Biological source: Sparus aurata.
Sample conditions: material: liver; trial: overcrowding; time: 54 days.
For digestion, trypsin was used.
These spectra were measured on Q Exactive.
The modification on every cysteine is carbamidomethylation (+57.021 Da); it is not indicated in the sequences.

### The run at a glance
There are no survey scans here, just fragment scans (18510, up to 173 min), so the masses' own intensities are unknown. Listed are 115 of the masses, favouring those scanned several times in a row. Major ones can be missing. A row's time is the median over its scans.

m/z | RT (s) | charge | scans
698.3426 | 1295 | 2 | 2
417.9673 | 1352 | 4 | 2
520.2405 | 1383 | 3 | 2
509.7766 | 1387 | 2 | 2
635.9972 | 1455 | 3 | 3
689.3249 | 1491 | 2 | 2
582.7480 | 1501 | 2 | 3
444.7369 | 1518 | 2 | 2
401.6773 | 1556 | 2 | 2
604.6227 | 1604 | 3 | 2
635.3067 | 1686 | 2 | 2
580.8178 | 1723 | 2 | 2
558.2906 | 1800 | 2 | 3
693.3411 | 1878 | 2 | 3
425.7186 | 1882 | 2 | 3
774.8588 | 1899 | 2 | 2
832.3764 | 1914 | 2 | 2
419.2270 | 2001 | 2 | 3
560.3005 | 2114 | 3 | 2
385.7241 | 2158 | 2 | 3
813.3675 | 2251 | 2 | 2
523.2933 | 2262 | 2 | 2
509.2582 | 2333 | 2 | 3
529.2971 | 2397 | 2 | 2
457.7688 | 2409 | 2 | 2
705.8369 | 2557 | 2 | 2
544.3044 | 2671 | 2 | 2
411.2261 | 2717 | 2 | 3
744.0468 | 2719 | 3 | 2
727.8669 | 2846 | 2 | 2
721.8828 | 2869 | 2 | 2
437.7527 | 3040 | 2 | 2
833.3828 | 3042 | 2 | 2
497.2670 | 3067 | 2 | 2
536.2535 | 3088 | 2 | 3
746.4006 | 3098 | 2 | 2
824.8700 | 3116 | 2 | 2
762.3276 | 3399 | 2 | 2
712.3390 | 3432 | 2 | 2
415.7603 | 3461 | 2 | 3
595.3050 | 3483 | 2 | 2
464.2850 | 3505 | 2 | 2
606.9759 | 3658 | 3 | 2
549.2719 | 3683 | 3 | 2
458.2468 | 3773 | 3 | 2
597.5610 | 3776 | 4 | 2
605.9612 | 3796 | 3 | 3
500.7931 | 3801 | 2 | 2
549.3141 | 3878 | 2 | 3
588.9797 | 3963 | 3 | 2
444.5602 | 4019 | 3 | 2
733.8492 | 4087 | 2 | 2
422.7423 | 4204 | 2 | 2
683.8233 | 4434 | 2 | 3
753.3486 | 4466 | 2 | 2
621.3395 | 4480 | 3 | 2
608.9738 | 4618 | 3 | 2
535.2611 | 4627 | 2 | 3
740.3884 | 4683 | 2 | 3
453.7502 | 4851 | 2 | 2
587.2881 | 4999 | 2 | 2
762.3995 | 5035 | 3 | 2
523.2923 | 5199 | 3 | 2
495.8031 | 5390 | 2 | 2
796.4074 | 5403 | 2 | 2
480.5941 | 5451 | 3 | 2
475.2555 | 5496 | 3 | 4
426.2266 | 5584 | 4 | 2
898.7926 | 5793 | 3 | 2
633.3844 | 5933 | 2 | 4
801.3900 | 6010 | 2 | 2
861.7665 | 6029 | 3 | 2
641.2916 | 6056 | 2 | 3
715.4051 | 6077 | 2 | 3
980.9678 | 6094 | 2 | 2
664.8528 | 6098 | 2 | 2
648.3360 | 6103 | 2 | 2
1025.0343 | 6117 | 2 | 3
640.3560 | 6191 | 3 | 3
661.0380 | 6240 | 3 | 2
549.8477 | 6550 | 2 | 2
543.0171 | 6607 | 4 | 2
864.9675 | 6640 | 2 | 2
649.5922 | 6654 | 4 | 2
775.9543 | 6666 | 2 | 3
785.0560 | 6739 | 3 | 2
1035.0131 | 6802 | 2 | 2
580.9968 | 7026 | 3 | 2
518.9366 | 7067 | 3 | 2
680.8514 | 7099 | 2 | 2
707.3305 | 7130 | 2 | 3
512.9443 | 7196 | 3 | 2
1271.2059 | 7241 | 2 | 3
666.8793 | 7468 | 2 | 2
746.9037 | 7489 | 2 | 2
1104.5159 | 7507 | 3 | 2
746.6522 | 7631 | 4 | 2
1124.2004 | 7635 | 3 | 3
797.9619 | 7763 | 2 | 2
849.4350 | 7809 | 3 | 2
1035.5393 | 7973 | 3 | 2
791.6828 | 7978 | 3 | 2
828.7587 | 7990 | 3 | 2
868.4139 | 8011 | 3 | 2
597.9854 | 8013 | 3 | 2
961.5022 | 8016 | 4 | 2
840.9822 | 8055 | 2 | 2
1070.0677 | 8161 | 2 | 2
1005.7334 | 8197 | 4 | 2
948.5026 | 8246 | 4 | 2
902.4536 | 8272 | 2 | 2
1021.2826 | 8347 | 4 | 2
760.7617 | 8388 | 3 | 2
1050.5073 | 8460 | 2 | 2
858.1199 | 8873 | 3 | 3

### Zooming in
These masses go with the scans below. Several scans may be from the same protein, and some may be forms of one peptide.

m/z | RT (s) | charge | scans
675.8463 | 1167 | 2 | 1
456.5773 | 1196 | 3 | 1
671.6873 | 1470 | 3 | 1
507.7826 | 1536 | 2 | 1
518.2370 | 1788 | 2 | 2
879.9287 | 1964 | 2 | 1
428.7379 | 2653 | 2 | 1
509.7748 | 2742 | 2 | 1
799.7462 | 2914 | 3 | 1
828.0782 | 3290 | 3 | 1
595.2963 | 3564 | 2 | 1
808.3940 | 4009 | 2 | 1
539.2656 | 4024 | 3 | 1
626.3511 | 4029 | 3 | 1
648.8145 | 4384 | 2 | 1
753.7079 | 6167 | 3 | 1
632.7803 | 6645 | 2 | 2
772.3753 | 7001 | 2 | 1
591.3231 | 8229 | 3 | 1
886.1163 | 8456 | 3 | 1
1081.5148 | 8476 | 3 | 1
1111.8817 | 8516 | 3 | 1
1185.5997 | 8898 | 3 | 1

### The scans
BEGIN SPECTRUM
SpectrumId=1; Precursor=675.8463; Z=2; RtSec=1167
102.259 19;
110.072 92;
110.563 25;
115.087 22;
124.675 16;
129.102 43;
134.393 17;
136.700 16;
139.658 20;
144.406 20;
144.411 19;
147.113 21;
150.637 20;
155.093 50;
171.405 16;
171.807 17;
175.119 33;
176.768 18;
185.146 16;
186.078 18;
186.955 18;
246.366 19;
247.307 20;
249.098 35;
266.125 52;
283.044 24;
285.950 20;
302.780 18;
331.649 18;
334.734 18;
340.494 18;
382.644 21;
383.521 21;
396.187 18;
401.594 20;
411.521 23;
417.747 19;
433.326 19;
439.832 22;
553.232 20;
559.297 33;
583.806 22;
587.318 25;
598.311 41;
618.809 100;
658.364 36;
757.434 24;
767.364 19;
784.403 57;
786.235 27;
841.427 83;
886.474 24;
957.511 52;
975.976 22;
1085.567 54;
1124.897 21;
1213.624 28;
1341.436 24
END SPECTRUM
Ion assignments: immonium H = 110.072 | y(1) = 175.119 | b(2)-NH3 = 249.098 | b(2) = 266.125 | y(11)-H2O++ = 598.311 | y(6) = 658.364 | y(7) = 757.434 | y(8) = 886.474 | y(9) = 957.511 | y(10) = 1085.567 | y(11) = 1213.624
First choice: HQQAEVAQNAVR (99%)
Protein: Junction plakoglobin a (JUP, A0A671TTF4)

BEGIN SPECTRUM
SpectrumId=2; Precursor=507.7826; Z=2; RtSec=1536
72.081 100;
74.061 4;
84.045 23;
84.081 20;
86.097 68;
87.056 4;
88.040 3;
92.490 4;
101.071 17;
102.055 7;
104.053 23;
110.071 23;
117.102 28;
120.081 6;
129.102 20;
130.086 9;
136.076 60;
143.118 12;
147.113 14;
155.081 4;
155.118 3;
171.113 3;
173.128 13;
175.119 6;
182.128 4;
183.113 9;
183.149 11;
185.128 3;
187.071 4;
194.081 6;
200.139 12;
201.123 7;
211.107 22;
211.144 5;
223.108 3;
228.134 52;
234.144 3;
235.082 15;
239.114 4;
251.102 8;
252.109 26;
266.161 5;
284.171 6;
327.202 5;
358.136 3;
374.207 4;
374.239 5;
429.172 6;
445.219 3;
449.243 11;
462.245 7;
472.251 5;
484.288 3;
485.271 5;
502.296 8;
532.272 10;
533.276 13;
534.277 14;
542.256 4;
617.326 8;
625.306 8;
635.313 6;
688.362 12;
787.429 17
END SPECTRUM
Ion assignments: immonium V = 72.081 | immonium Q-NH3 = 84.045 | immonium K-NH3 = 84.081 | immonium L/I = 86.097 | immonium N = 87.056 | immonium D = 88.040 | immonium Q = 101.071 | y(1)-H2O = 129.102 | y(1)-NH3 = 130.086 | internal VA-CO = 143.118 | y(1) = 147.113 | internal VA = 171.113 | internal AD = 187.071 | a(2) = 200.139 | b(2)-NH3 = 211.107 | b(2) = 228.134 | b(3) = 327.202 | internal DQN = 358.136 | y(3) = 374.239 | internal ADQN = 429.172 | y(8)-H2O++ = 449.243 | y(4)-H2O = 484.288 | y(4)-NH3 = 485.271 | y(4) = 502.296 | y(5) = 617.326 | y(6) = 688.362 | y(7) = 787.429
First choice: VQVADQNIK (99%)
Protein: Signal transducer and activator of transcription (STAT1, A0A671XHP9)

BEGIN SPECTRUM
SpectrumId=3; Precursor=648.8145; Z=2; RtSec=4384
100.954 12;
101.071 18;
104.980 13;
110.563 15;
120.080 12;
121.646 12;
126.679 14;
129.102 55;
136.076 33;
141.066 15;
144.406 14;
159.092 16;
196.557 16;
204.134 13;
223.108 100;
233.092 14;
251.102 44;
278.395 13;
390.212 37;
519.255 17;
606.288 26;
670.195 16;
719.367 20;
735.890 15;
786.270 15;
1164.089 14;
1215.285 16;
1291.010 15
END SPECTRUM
Ion assignments: immonium Q = 101.071 | y(1)-H2O = 129.102 | immonium Y = 136.076 | immonium W = 159.092 | y(2) = 204.134 | a(2) = 223.108 | b(2)-H2O = 233.092 | b(2) = 251.102 | y(3) = 390.212 | y(4) = 519.255 | y(5) = 606.288 | y(6) = 719.367
First choice: SYAQQLSEWGK (99%)
Protein: Protein kinase C and casein kinase substrate in neurons 2 (PACSIN2, A0A671VY08)

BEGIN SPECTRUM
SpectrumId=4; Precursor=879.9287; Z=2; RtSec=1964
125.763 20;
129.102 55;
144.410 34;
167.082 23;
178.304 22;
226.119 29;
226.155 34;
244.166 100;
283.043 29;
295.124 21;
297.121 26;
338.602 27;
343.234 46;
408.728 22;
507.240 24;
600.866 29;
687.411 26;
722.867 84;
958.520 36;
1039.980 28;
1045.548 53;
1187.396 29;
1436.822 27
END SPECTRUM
Ion assignments: y(1)-H2O = 129.102 | internal QP = 226.119 | y(2)-H2O = 226.155 | y(2) = 244.166 | b(3)-H2O = 297.121 | y(3) = 343.234 | y(15)++ = 722.867 | y(10) = 958.520 | y(11) = 1045.548
First choice: EGQPSSQSGASAETVVPK (90%)
Protein: Protein phosphatase 1 regulatory subunit 37 (PPP1R37, A0A671W347)

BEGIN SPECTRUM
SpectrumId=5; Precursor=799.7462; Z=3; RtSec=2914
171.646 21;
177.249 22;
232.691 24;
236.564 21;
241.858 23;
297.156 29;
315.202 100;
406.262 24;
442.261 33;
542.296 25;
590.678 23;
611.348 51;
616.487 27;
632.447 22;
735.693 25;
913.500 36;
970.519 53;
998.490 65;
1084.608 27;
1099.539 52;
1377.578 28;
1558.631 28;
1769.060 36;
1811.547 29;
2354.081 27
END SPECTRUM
Ion assignments: internal QPA = 297.156 | y(3) = 315.202 | y(6) = 611.348 | b(9) = 913.500 | b(10) = 970.519 | y(10) = 998.490 | y(11) = 1099.539
First choice: KPSEGVTLTGISQTGSDQPAQPAK (90%)
Protein: Protein kinase C and casein kinase substrate in neurons 2 (PACSIN2, A0A671VY08)

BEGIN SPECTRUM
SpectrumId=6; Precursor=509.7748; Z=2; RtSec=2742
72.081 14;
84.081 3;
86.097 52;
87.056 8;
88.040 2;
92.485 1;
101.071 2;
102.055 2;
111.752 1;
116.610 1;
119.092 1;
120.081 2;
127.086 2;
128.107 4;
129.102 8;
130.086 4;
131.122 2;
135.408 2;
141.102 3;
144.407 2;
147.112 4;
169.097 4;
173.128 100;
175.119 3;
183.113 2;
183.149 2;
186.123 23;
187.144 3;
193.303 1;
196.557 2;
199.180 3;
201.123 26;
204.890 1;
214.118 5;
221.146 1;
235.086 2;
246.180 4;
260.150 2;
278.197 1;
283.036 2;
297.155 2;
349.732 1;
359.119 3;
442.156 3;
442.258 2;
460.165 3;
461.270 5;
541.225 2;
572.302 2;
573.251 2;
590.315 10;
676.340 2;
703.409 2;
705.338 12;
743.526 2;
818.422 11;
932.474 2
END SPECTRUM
Ion assignments: immonium V = 72.081 | immonium K-NH3 = 84.081 | immonium L/I = 86.097 | immonium N = 87.056 | immonium D = 88.040 | immonium E = 102.055 | y(1)-H2O = 129.102 | y(1)-NH3 = 130.086 | y(1) = 147.112 | a(2) = 173.128 | b(2)-H2O = 183.113 | b(2) = 201.123 | y(2) = 246.180 | internal DEN = 359.119 | internal DENT = 460.165 | y(4) = 461.270 | y(5)-H2O = 572.302 | y(5) = 590.315 | y(6) = 705.338 | y(7) = 818.422
First choice: SLLDENTVK (99%)
Protein: Fibrinogen alpha chain (fga, A0A671UFZ0)

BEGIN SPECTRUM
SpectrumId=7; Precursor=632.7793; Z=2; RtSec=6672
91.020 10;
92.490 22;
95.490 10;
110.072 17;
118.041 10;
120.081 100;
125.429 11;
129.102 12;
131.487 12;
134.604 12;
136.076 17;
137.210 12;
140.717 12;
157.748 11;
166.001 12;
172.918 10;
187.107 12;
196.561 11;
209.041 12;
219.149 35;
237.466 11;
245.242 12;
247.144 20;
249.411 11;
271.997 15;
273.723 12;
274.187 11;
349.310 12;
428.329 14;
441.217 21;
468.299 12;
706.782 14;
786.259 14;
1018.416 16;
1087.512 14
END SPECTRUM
Ion assignments: immonium F = 120.081 | y(1)-H2O = 129.102 | immonium Y = 136.076 | a(2) = 219.149 | b(2) = 247.144 | y(3) = 441.217 | y(8) = 1018.416
First choice: VFADFEDYMK (60%)
Protein: Alpha-1,4 glucan phosphorylase (PYGL, A0A671WEA0), if the peptide is right

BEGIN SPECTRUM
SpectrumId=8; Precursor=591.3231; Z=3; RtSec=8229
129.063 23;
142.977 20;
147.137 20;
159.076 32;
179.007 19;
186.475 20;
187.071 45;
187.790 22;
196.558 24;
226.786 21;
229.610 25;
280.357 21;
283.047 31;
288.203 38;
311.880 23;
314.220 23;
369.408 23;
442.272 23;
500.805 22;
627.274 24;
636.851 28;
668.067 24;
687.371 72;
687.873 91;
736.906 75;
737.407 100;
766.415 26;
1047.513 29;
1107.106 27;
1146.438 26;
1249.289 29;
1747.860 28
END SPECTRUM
Ion assignments: a(2) = 159.076 | b(2) = 187.071 | y(2) = 288.203 | y(10)++ = 636.851 | y(11)++ = 687.371 | y(11)++ 13C = 687.873 | y(12)++ = 736.906 | y(12)++ 13C = 737.407
First choice: DALVTSIQEELRELR (90%)
Protein: Ribosome binding protein 1a (RRBP1, A0A671YV38)

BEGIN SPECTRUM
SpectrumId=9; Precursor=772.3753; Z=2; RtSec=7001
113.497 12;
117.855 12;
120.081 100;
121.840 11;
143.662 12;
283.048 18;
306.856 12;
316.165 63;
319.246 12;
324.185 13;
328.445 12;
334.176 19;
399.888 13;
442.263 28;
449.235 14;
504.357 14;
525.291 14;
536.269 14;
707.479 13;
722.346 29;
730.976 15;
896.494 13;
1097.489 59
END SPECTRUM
Ion assignments: immonium F = 120.081 | b(3)-H2O = 316.165 | b(3) = 334.176 | y(4) = 449.235 | y(5) = 536.269 | y(6) = 722.346 | y(9) = 1097.489
First choice: VSFLPYDWSTNSK (90%)
Protein: Zgc:152951 (zgc:152951, A0A671XD13)

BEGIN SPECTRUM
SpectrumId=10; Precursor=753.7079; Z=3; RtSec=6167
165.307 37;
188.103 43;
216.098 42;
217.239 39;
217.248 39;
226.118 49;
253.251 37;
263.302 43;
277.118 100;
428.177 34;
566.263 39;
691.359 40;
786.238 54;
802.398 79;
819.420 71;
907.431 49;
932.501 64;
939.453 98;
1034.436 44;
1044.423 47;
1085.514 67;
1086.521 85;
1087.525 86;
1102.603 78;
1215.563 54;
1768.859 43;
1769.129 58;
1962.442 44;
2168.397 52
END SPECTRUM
Ion assignments: a(2) = 188.103 | b(2) = 216.098 | internal PQSD = 428.177 | y(6) = 691.359 | y(7)-NH3 = 802.398 | y(7) = 819.420 | y(8) = 932.501 | b(10) = 1044.423 | y(10) = 1102.603
First choice: NTPQSDNSAELGLLQNSLTEK (90%)
Protein: Ribosome binding protein 1a (RRBP1, A0A671YV38)

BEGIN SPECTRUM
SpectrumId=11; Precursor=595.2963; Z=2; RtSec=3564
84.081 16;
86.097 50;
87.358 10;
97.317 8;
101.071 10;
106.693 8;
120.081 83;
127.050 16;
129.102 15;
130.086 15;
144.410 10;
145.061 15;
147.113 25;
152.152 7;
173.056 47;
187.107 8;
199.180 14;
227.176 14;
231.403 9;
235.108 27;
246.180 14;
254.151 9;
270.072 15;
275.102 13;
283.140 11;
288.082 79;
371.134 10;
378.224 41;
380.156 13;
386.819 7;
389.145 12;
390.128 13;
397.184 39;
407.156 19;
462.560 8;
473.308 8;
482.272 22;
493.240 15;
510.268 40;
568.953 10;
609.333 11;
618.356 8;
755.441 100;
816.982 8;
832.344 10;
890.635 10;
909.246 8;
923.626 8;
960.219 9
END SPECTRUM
Ion assignments: immonium K-NH3 = 84.081 | immonium L/I = 86.097 | immonium F = 120.081 | y(1)-H2O = 129.102 | y(1)-NH3 = 130.086 | a(2) = 145.061 | y(1) = 147.113 | b(2) = 173.056 | y(2) = 246.180 | b(3)-H2O = 270.072 | internal PAN = 283.140 | b(3) = 288.082 | y(7)++ = 378.224 | internal PANN = 397.184 | y(4) = 473.308 | internal PANNI = 510.268 | internal PANNIV = 609.333 | y(7) = 755.441
First choice: GDDFPANNIVK (99%)
Protein: Translocon-associated protein subunit alpha (SSR1, A0A671XAV7)

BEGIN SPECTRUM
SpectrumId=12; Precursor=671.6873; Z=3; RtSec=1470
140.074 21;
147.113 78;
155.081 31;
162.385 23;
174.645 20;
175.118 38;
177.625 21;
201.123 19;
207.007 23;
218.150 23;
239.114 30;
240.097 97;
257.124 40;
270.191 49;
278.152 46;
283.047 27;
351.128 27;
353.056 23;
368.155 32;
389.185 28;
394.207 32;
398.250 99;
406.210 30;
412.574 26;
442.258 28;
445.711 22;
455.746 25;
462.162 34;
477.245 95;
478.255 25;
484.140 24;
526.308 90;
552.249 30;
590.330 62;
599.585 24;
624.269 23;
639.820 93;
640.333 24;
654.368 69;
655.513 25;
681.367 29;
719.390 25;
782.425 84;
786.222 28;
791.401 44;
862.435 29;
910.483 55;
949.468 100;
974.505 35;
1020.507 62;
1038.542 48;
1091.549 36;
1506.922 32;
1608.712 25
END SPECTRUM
Ion assignments: y(1) = 147.113 | internal QQ = 257.124 | b(2) = 270.191 | y(2) = 278.152 | y(3)-NH3 = 389.185 | b(3) = 398.250 | y(3) = 406.210 | b(7)++ = 455.746 | y(4) = 477.245 | b(4) = 526.308 | y(5) = 590.330 | b(5) = 654.368 | b(6) = 782.425 | b(7) = 910.483 | y(8) = 974.505 | b(8) = 1038.542
First choice: RLQQQQQQQQQLAQMK as its M+1 isotope (99%)
Protein: GRB10 interacting GYF protein 2 (GIGYF2, A0A671Z0I3)

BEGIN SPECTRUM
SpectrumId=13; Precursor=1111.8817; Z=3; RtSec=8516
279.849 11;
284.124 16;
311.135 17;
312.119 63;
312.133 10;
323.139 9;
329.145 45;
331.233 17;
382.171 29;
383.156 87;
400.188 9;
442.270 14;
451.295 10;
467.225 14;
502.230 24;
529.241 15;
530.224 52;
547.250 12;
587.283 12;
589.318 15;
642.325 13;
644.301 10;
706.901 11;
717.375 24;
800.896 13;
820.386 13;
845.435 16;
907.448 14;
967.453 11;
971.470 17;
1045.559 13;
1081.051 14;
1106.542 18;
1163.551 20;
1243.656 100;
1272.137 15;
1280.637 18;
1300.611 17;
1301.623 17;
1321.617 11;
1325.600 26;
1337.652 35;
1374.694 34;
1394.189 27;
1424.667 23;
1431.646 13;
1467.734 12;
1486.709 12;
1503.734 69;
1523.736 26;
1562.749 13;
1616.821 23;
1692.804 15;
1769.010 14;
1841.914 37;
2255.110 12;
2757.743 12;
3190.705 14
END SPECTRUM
Ion assignments: b(3)-H2O = 311.135 | b(3)-NH3 = 312.119 | b(3) = 329.145 | y(3) = 331.233 | b(4)-H2O = 382.171 | b(4)-NH3 = 383.156 | b(4) = 400.188 | y(4)-H2O = 442.270 | internal SHIE = 467.225 | b(5)-H2O = 529.241 | b(5)-NH3 = 530.224 | b(5) = 547.250 | y(5) = 589.318 | b(6)-H2O = 642.325 | y(7) = 717.375 | y(8) = 845.435 | b(16)-NH3++ = 907.448 | b(9)-H2O = 971.470 | y(10) = 1045.559 | y(12) = 1243.656 | y(23)-NH3++ = 1272.137 | y(23)++ = 1280.637 | b(23)-NH3++ = 1300.611 | b(24)++ = 1337.652 | y(13) = 1374.694 | y(25)++ = 1394.189 | y(26)++ = 1467.734 | y(14)-NH3 = 1486.709 | y(14) = 1503.734 | b(14)-H2O = 1562.749 | y(15) = 1616.821
First choice: QAEAFLNSQEYVLSHIEMPTSLQGAEEAIK (90%)
Protein: Spectrin beta chain (SPTBN2, A0A671YL93)

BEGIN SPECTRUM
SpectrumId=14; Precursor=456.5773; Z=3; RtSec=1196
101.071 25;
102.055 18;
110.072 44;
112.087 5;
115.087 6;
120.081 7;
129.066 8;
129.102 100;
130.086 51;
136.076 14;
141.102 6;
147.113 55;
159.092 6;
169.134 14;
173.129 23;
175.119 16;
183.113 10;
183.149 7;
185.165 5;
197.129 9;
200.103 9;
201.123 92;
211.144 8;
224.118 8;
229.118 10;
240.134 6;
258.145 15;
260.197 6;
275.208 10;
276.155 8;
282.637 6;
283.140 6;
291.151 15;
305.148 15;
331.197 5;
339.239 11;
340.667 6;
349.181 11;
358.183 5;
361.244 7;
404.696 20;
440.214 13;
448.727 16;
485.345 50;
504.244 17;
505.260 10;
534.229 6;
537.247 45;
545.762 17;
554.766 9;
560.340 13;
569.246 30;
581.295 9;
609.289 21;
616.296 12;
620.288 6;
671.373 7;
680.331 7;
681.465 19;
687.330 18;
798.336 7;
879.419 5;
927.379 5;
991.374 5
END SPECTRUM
Ion assignments: immonium Q = 101.071 | immonium E = 102.055 | immonium H = 110.072 | immonium R-NH3 = 112.087 | y(1)-H2O = 129.102 | y(1)-NH3 = 130.086 | y(1) = 147.113 | immonium W = 159.092 | y(2) = 260.197 | b(4)++ = 305.148 | b(5)++ = 340.667 | y(3) = 361.244 | b(6)++ = 404.696 | b(7)++ = 440.214 | b(8)++ = 504.244 | b(9)-H2O++ = 545.762 | b(9)++ = 554.766 | y(5) = 560.340 | a(4) = 581.295 | b(4) = 609.289 | y(6)-NH3 = 671.373 | b(5) = 680.331 | b(7) = 879.419
First choice: WREHAQAQTLK (99%)
Protein: Translocating chain-associated membrane protein (TRAM1L1, A0A671Y989)
Likely co-fragmented peptide: KEETQAPVPLKK [z=3] - b(2) = 258.145 | y(2) = 275.208 | y(4) = 485.345 | b(5) = 616.296 | y(6) = 681.465 | b(6) = 687.330

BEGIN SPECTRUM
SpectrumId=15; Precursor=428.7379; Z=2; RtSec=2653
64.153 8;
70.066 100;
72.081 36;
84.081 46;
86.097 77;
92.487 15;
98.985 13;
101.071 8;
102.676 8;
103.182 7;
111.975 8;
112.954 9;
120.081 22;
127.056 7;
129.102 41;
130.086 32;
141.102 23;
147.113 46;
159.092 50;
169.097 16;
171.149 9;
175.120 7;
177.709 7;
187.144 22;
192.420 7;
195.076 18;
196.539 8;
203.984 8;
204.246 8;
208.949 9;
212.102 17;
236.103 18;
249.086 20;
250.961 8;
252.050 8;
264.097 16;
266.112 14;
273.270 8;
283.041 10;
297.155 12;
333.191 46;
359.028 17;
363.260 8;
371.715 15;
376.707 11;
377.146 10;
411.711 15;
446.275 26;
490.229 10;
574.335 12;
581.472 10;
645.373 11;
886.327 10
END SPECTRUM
Ion assignments: immonium P = 70.066 | immonium K-NH3 = 84.081 | immonium L/I = 86.097 | y(1)-H2O = 129.102 | y(1)-NH3 = 130.086 | internal PA-CO = 141.102 | y(1) = 147.113 | immonium W = 159.092 | internal PA = 169.097 | b(2)-NH3 = 195.076 | b(2) = 212.102 | b(3)-NH3 = 266.112 | internal PAGA = 297.155 | y(2) = 333.191 | y(7)++ = 371.715 | y(3) = 446.275 | y(5) = 574.335 | y(6) = 645.373
First choice: NPAGAIWK (99%)
Protein: US22 family protein (LOC115579149, A0A671UJX4)

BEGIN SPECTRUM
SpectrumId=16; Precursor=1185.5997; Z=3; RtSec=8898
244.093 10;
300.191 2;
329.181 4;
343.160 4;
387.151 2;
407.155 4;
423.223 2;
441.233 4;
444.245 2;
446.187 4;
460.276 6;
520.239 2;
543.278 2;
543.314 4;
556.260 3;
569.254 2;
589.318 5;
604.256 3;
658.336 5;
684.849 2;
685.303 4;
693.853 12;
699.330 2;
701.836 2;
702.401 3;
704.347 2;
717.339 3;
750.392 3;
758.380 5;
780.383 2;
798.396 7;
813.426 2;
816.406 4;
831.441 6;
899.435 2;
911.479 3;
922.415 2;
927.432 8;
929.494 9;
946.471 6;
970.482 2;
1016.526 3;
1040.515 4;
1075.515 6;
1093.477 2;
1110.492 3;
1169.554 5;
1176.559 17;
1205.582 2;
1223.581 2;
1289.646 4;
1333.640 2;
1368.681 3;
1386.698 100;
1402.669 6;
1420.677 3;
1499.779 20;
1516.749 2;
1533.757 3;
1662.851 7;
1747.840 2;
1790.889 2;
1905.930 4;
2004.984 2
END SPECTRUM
Ion assignments: none
First choice: none found

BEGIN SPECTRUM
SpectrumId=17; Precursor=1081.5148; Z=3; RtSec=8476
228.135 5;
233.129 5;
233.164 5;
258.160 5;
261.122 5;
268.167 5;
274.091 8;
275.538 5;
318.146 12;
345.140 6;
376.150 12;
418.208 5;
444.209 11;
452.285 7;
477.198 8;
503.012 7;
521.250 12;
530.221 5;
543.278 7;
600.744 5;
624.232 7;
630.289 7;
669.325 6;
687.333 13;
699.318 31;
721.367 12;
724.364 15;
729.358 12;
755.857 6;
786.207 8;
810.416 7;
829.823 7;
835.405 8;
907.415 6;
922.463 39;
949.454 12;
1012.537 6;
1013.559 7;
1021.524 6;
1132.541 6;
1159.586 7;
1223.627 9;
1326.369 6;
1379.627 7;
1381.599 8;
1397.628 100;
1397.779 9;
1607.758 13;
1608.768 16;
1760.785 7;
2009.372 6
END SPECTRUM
Ion assignments: internal QV = 228.135 | internal PY-CO = 233.129 | a(2) = 258.160 | internal PY = 261.122 | internal IPG = 268.167 | internal PGY = 318.146 | internal DTQ = 345.140 | internal PYD = 376.150 | y(7)++ = 418.208 | internal VDTQ = 444.209 | internal PYDT = 477.198 | y(4) = 521.250 | b(5) = 630.289 | internal PYDTPI = 687.333 | y(12)++ = 699.318 | y(6) = 721.367 | b(6) = 729.358 | y(13)++ = 755.857 | b(7)-H2O = 810.416 | y(7) = 835.405 | y(8) = 949.454 | b(9) = 1012.537 | b(10) = 1159.586 | y(12)-H2O = 1379.627 | y(12) = 1397.628 | y(14) = 1607.758 | y(14) 13C = 1608.768
First choice: WVDTQVVLAM[+15.9949]PYDTPIPGYMNNTVNTMR (90%)
Protein: Alpha-1,4 glucan phosphorylase (PYGL, A0A671WEA0)

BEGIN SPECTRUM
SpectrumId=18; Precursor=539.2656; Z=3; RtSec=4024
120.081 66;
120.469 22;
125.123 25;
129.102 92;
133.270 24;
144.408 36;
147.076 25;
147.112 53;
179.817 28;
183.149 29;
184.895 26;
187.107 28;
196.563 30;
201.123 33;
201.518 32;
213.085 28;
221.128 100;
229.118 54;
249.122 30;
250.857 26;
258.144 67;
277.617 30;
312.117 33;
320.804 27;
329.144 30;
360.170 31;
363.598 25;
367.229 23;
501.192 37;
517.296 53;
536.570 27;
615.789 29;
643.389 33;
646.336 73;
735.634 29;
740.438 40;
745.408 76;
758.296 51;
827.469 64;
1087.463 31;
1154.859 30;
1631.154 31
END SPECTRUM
Ion assignments: y(1)-H2O = 129.102 | y(1) = 147.112 | y(2)-NH3 = 258.144 | b(3)-NH3 = 312.117 | b(3) = 329.144 | y(4) = 517.296 | y(5) = 646.336 | y(6) = 745.408 | b(7) = 758.296
First choice: QEAAENDIVELEQK (90%)
Protein: Ribosome binding protein 1a (RRBP1, A0A671YV38)

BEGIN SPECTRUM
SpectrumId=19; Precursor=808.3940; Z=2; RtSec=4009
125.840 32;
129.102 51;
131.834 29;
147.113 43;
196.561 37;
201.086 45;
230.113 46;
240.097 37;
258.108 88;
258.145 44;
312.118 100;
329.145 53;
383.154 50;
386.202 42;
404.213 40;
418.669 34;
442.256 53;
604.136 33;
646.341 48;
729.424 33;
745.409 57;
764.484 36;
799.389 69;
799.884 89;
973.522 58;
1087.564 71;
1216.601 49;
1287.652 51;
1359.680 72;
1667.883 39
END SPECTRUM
The same neutral mass as scan 18, at another charge and at about the same time. The peaks in common include that scan's b(3), y(1), y(5) and y(6).
Ion assignments: y(1)-H2O = 129.102 | y(1) = 147.113 | internal EA = 201.086 | a(2) = 230.113 | b(2)-H2O = 240.097 | b(2) = 258.108 | y(2)-NH3 = 258.145 | b(3)-NH3 = 312.118 | b(3) = 329.145 | b(4)-NH3 = 383.154 | y(3)-H2O = 386.202 | y(3) = 404.213 | y(5) = 646.341 | y(6) = 745.409 | precursor-H2O++ = 799.389 | precursor-NH3++ = 799.884 | y(8) = 973.522 | y(9) = 1087.564 | y(10) = 1216.601 | y(11) = 1287.652
First choice: QEAAENDIVELEQK (99%)
Protein: Ribosome binding protein 1a (RRBP1, A0A671YV38)

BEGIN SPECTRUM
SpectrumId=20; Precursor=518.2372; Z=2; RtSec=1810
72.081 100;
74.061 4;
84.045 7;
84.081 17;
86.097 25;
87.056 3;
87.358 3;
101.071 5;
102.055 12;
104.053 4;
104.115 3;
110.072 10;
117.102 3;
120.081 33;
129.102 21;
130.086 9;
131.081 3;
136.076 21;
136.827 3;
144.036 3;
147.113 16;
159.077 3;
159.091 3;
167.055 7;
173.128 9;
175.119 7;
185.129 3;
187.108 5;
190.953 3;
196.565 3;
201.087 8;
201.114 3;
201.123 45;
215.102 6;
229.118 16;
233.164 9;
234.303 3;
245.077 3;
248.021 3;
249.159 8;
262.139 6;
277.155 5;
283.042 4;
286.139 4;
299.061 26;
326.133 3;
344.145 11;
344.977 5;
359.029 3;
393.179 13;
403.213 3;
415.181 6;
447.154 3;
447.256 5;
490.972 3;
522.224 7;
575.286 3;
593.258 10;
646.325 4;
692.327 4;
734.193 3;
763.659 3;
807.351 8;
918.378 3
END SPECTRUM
Ion assignments: immonium V = 72.081 | immonium E-H2O = 84.045 | immonium K-NH3 = 84.081 | immonium E = 102.055 | immonium M = 104.053 | y(1)-H2O = 129.102 | y(1)-NH3 = 130.086 | y(1) = 147.113 | internal DV-CO = 187.108 | internal AE = 201.087 | a(2) = 201.123 | internal DV = 215.102 | b(2) = 229.118 | internal ED = 245.077 | y(2) = 262.139 | internal DVA = 286.139 | b(3)-H2O = 326.133 | b(3) = 344.145 | y(3) = 393.179 | internal EDVA = 415.181 | internal AEMD = 447.154 | y(4) = 522.224 | y(5) = 593.258 | y(6) = 692.327 | y(7) = 807.351 | y(8)-H2O = 918.378
First choice: VEDVAEMDK (99%)
Protein: Alpha-1,4 glucan phosphorylase (PYGL, A0A671WEA0)

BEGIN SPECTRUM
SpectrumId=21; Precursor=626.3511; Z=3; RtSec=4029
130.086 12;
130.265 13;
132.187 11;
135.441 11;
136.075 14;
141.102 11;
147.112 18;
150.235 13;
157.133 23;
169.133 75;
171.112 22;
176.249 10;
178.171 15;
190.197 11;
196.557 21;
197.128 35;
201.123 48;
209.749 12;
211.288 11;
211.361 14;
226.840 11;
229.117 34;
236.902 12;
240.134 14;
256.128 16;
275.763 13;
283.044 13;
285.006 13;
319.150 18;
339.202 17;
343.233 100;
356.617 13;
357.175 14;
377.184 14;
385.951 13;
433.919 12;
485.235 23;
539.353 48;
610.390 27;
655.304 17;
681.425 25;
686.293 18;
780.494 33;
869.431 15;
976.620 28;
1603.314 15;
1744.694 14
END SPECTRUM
Ion assignments: y(1)-NH3 = 130.086 | y(1) = 147.112 | a(2) = 201.123 | b(2) = 229.117 | internal AAP = 240.134 | internal PAS = 256.128 | internal VAAP = 339.202 | y(3) = 343.233 | internal PAST = 357.175 | internal PASTQ = 485.235 | y(5) = 539.353 | y(6) = 610.390 | y(7) = 681.425 | y(8) = 780.494 | y(10) = 976.620
First choice: VEPASTQSTPVVAAPVPVK (90%)
Protein: Ribosome binding protein 1a (RRBP1, A0A671YV38)

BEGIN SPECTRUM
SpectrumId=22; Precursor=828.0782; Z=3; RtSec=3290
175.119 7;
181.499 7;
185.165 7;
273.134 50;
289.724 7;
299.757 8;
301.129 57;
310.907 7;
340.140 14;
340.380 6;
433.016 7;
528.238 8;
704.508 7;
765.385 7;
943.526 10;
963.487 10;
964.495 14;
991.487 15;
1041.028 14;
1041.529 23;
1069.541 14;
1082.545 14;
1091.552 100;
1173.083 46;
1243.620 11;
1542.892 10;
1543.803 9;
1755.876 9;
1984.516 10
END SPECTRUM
Ion assignments: y(1) = 175.119 | a(2) = 273.134 | b(2) = 301.129 | y(8) = 963.487 | y(17)++ = 991.487 | y(18)++ = 1041.028 | y(18)++ 13C = 1041.529 | y(19)-H2O++ = 1082.545 | y(19)++ = 1091.552 | y(20)++ = 1173.083
First choice: HYTVTTTTVTREEPNTEFVTR (90%)
Protein: Junction plakoglobin a (JUP, A0A671TTF4)

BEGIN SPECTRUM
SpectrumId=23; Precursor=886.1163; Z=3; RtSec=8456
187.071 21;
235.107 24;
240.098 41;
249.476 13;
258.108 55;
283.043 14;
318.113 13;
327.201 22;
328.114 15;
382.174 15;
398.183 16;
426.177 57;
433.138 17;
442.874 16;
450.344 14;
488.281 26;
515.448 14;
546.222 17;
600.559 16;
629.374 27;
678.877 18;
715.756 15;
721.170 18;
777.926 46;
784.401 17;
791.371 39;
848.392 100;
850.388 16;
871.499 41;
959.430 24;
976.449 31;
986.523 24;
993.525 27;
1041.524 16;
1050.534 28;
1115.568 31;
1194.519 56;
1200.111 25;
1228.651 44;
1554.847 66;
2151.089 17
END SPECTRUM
Ion assignments: b(2)-H2O = 240.098 | b(2) = 258.108 | internal GME = 318.113 | internal PTK = 327.201 | b(3)-H2O = 426.177 | internal DGME = 433.138 | y(5) = 629.374 | y(11)++ = 678.877 | y(13)++ = 777.926 | y(7) = 871.499 | y(8) = 986.523 | y(18)-H2O++ = 1041.524 | y(18)++ = 1050.534 | y(9) = 1115.568 | y(20)++ = 1200.111 | y(10) = 1228.651 | y(13) = 1554.847
First choice: EQWLDGMEIPTKLEDLEVVQQR (90%)
Protein: Spectrin beta chain (SPTBN2, A0A671YL93)

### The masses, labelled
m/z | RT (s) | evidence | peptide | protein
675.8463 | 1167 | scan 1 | HQQAEVAQNAVR | JUP
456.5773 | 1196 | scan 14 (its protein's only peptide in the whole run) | WREHAQAQTLK | TRAM1L1 (rests on one peptide)
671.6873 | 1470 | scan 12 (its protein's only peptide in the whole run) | RLQQQQQQQQQLAQMK as its M+1 isotope | GIGYF2 (rests on one peptide)
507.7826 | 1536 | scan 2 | VQVADQNIK | STAT1
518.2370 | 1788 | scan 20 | VEDVAEMDK | PYGL
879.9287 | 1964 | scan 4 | EGQPSSQSGASAETVVPK | PPP1R37
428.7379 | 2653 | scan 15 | NPAGAIWK | US22 family protein (A0A671UJX4)
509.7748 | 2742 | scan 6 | SLLDENTVK | fga
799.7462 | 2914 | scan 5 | KPSEGVTLTGISQTGSDQPAQPAK | PACSIN2
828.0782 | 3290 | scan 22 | HYTVTTTTVTREEPNTEFVTR | JUP
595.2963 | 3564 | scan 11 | GDDFPANNIVK | SSR1
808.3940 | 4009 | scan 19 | QEAAENDIVELEQK | RRBP1
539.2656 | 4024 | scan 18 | QEAAENDIVELEQK | RRBP1
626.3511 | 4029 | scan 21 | VEPASTQSTPVVAAPVPVK | RRBP1
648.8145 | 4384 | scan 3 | SYAQQLSEWGK | PACSIN2
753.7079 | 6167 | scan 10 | NTPQSDNSAELGLLQNSLTEK | RRBP1
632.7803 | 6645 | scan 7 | VFADFEDYMK (uncertain) | PYGL, if the peptide is right
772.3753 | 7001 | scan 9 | VSFLPYDWSTNSK | Zgc:152951 (A0A671XD13)
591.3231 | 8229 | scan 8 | DALVTSIQEELRELR | RRBP1
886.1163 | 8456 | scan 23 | EQWLDGMEIPTKLEDLEVVQQR | SPTBN2
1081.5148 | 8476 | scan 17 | WVDTQVVLAM[+15.9949]PYDTPIPGYMNNTVNTMR | PYGL
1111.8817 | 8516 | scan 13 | QAEAFLNSQEYVLSHIEMPTSLQGAEEAIK | SPTBN2
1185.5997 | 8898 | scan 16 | no label | -

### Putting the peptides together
- Scans 1 and 22: 2 peptides of Junction plakoglobin a (JUP, A0A671TTF4). These scans cover residues 48-68 and 453-464 of its 724 residues.
- Scans 3 and 5: 2 peptides of Protein kinase C and casein kinase substrate in neurons 2 (PACSIN2, A0A671VY08). These scans cover residues 53-63 and 334-357 of its 508 residues.
- Scans 8, 10, 18, 19 and 21: 4 peptides of Ribosome binding protein 1a (RRBP1, A0A671YV38). These scans cover residues 166-184, 669-682 and 710-745 of its 1092 residues.
- Scans 13 and 23: 2 peptides of Spectrin beta chain (SPTBN2, A0A671YL93). These scans cover residues 855-876 and 1166-1195 of its 2360 residues.
- Scans 17 and 20: 2 peptides of Alpha-1,4 glucan phosphorylase (PYGL, A0A671WEA0). These scans cover residues 216-243 and 714-722 of its 853 residues. Scan 7 may belong here too.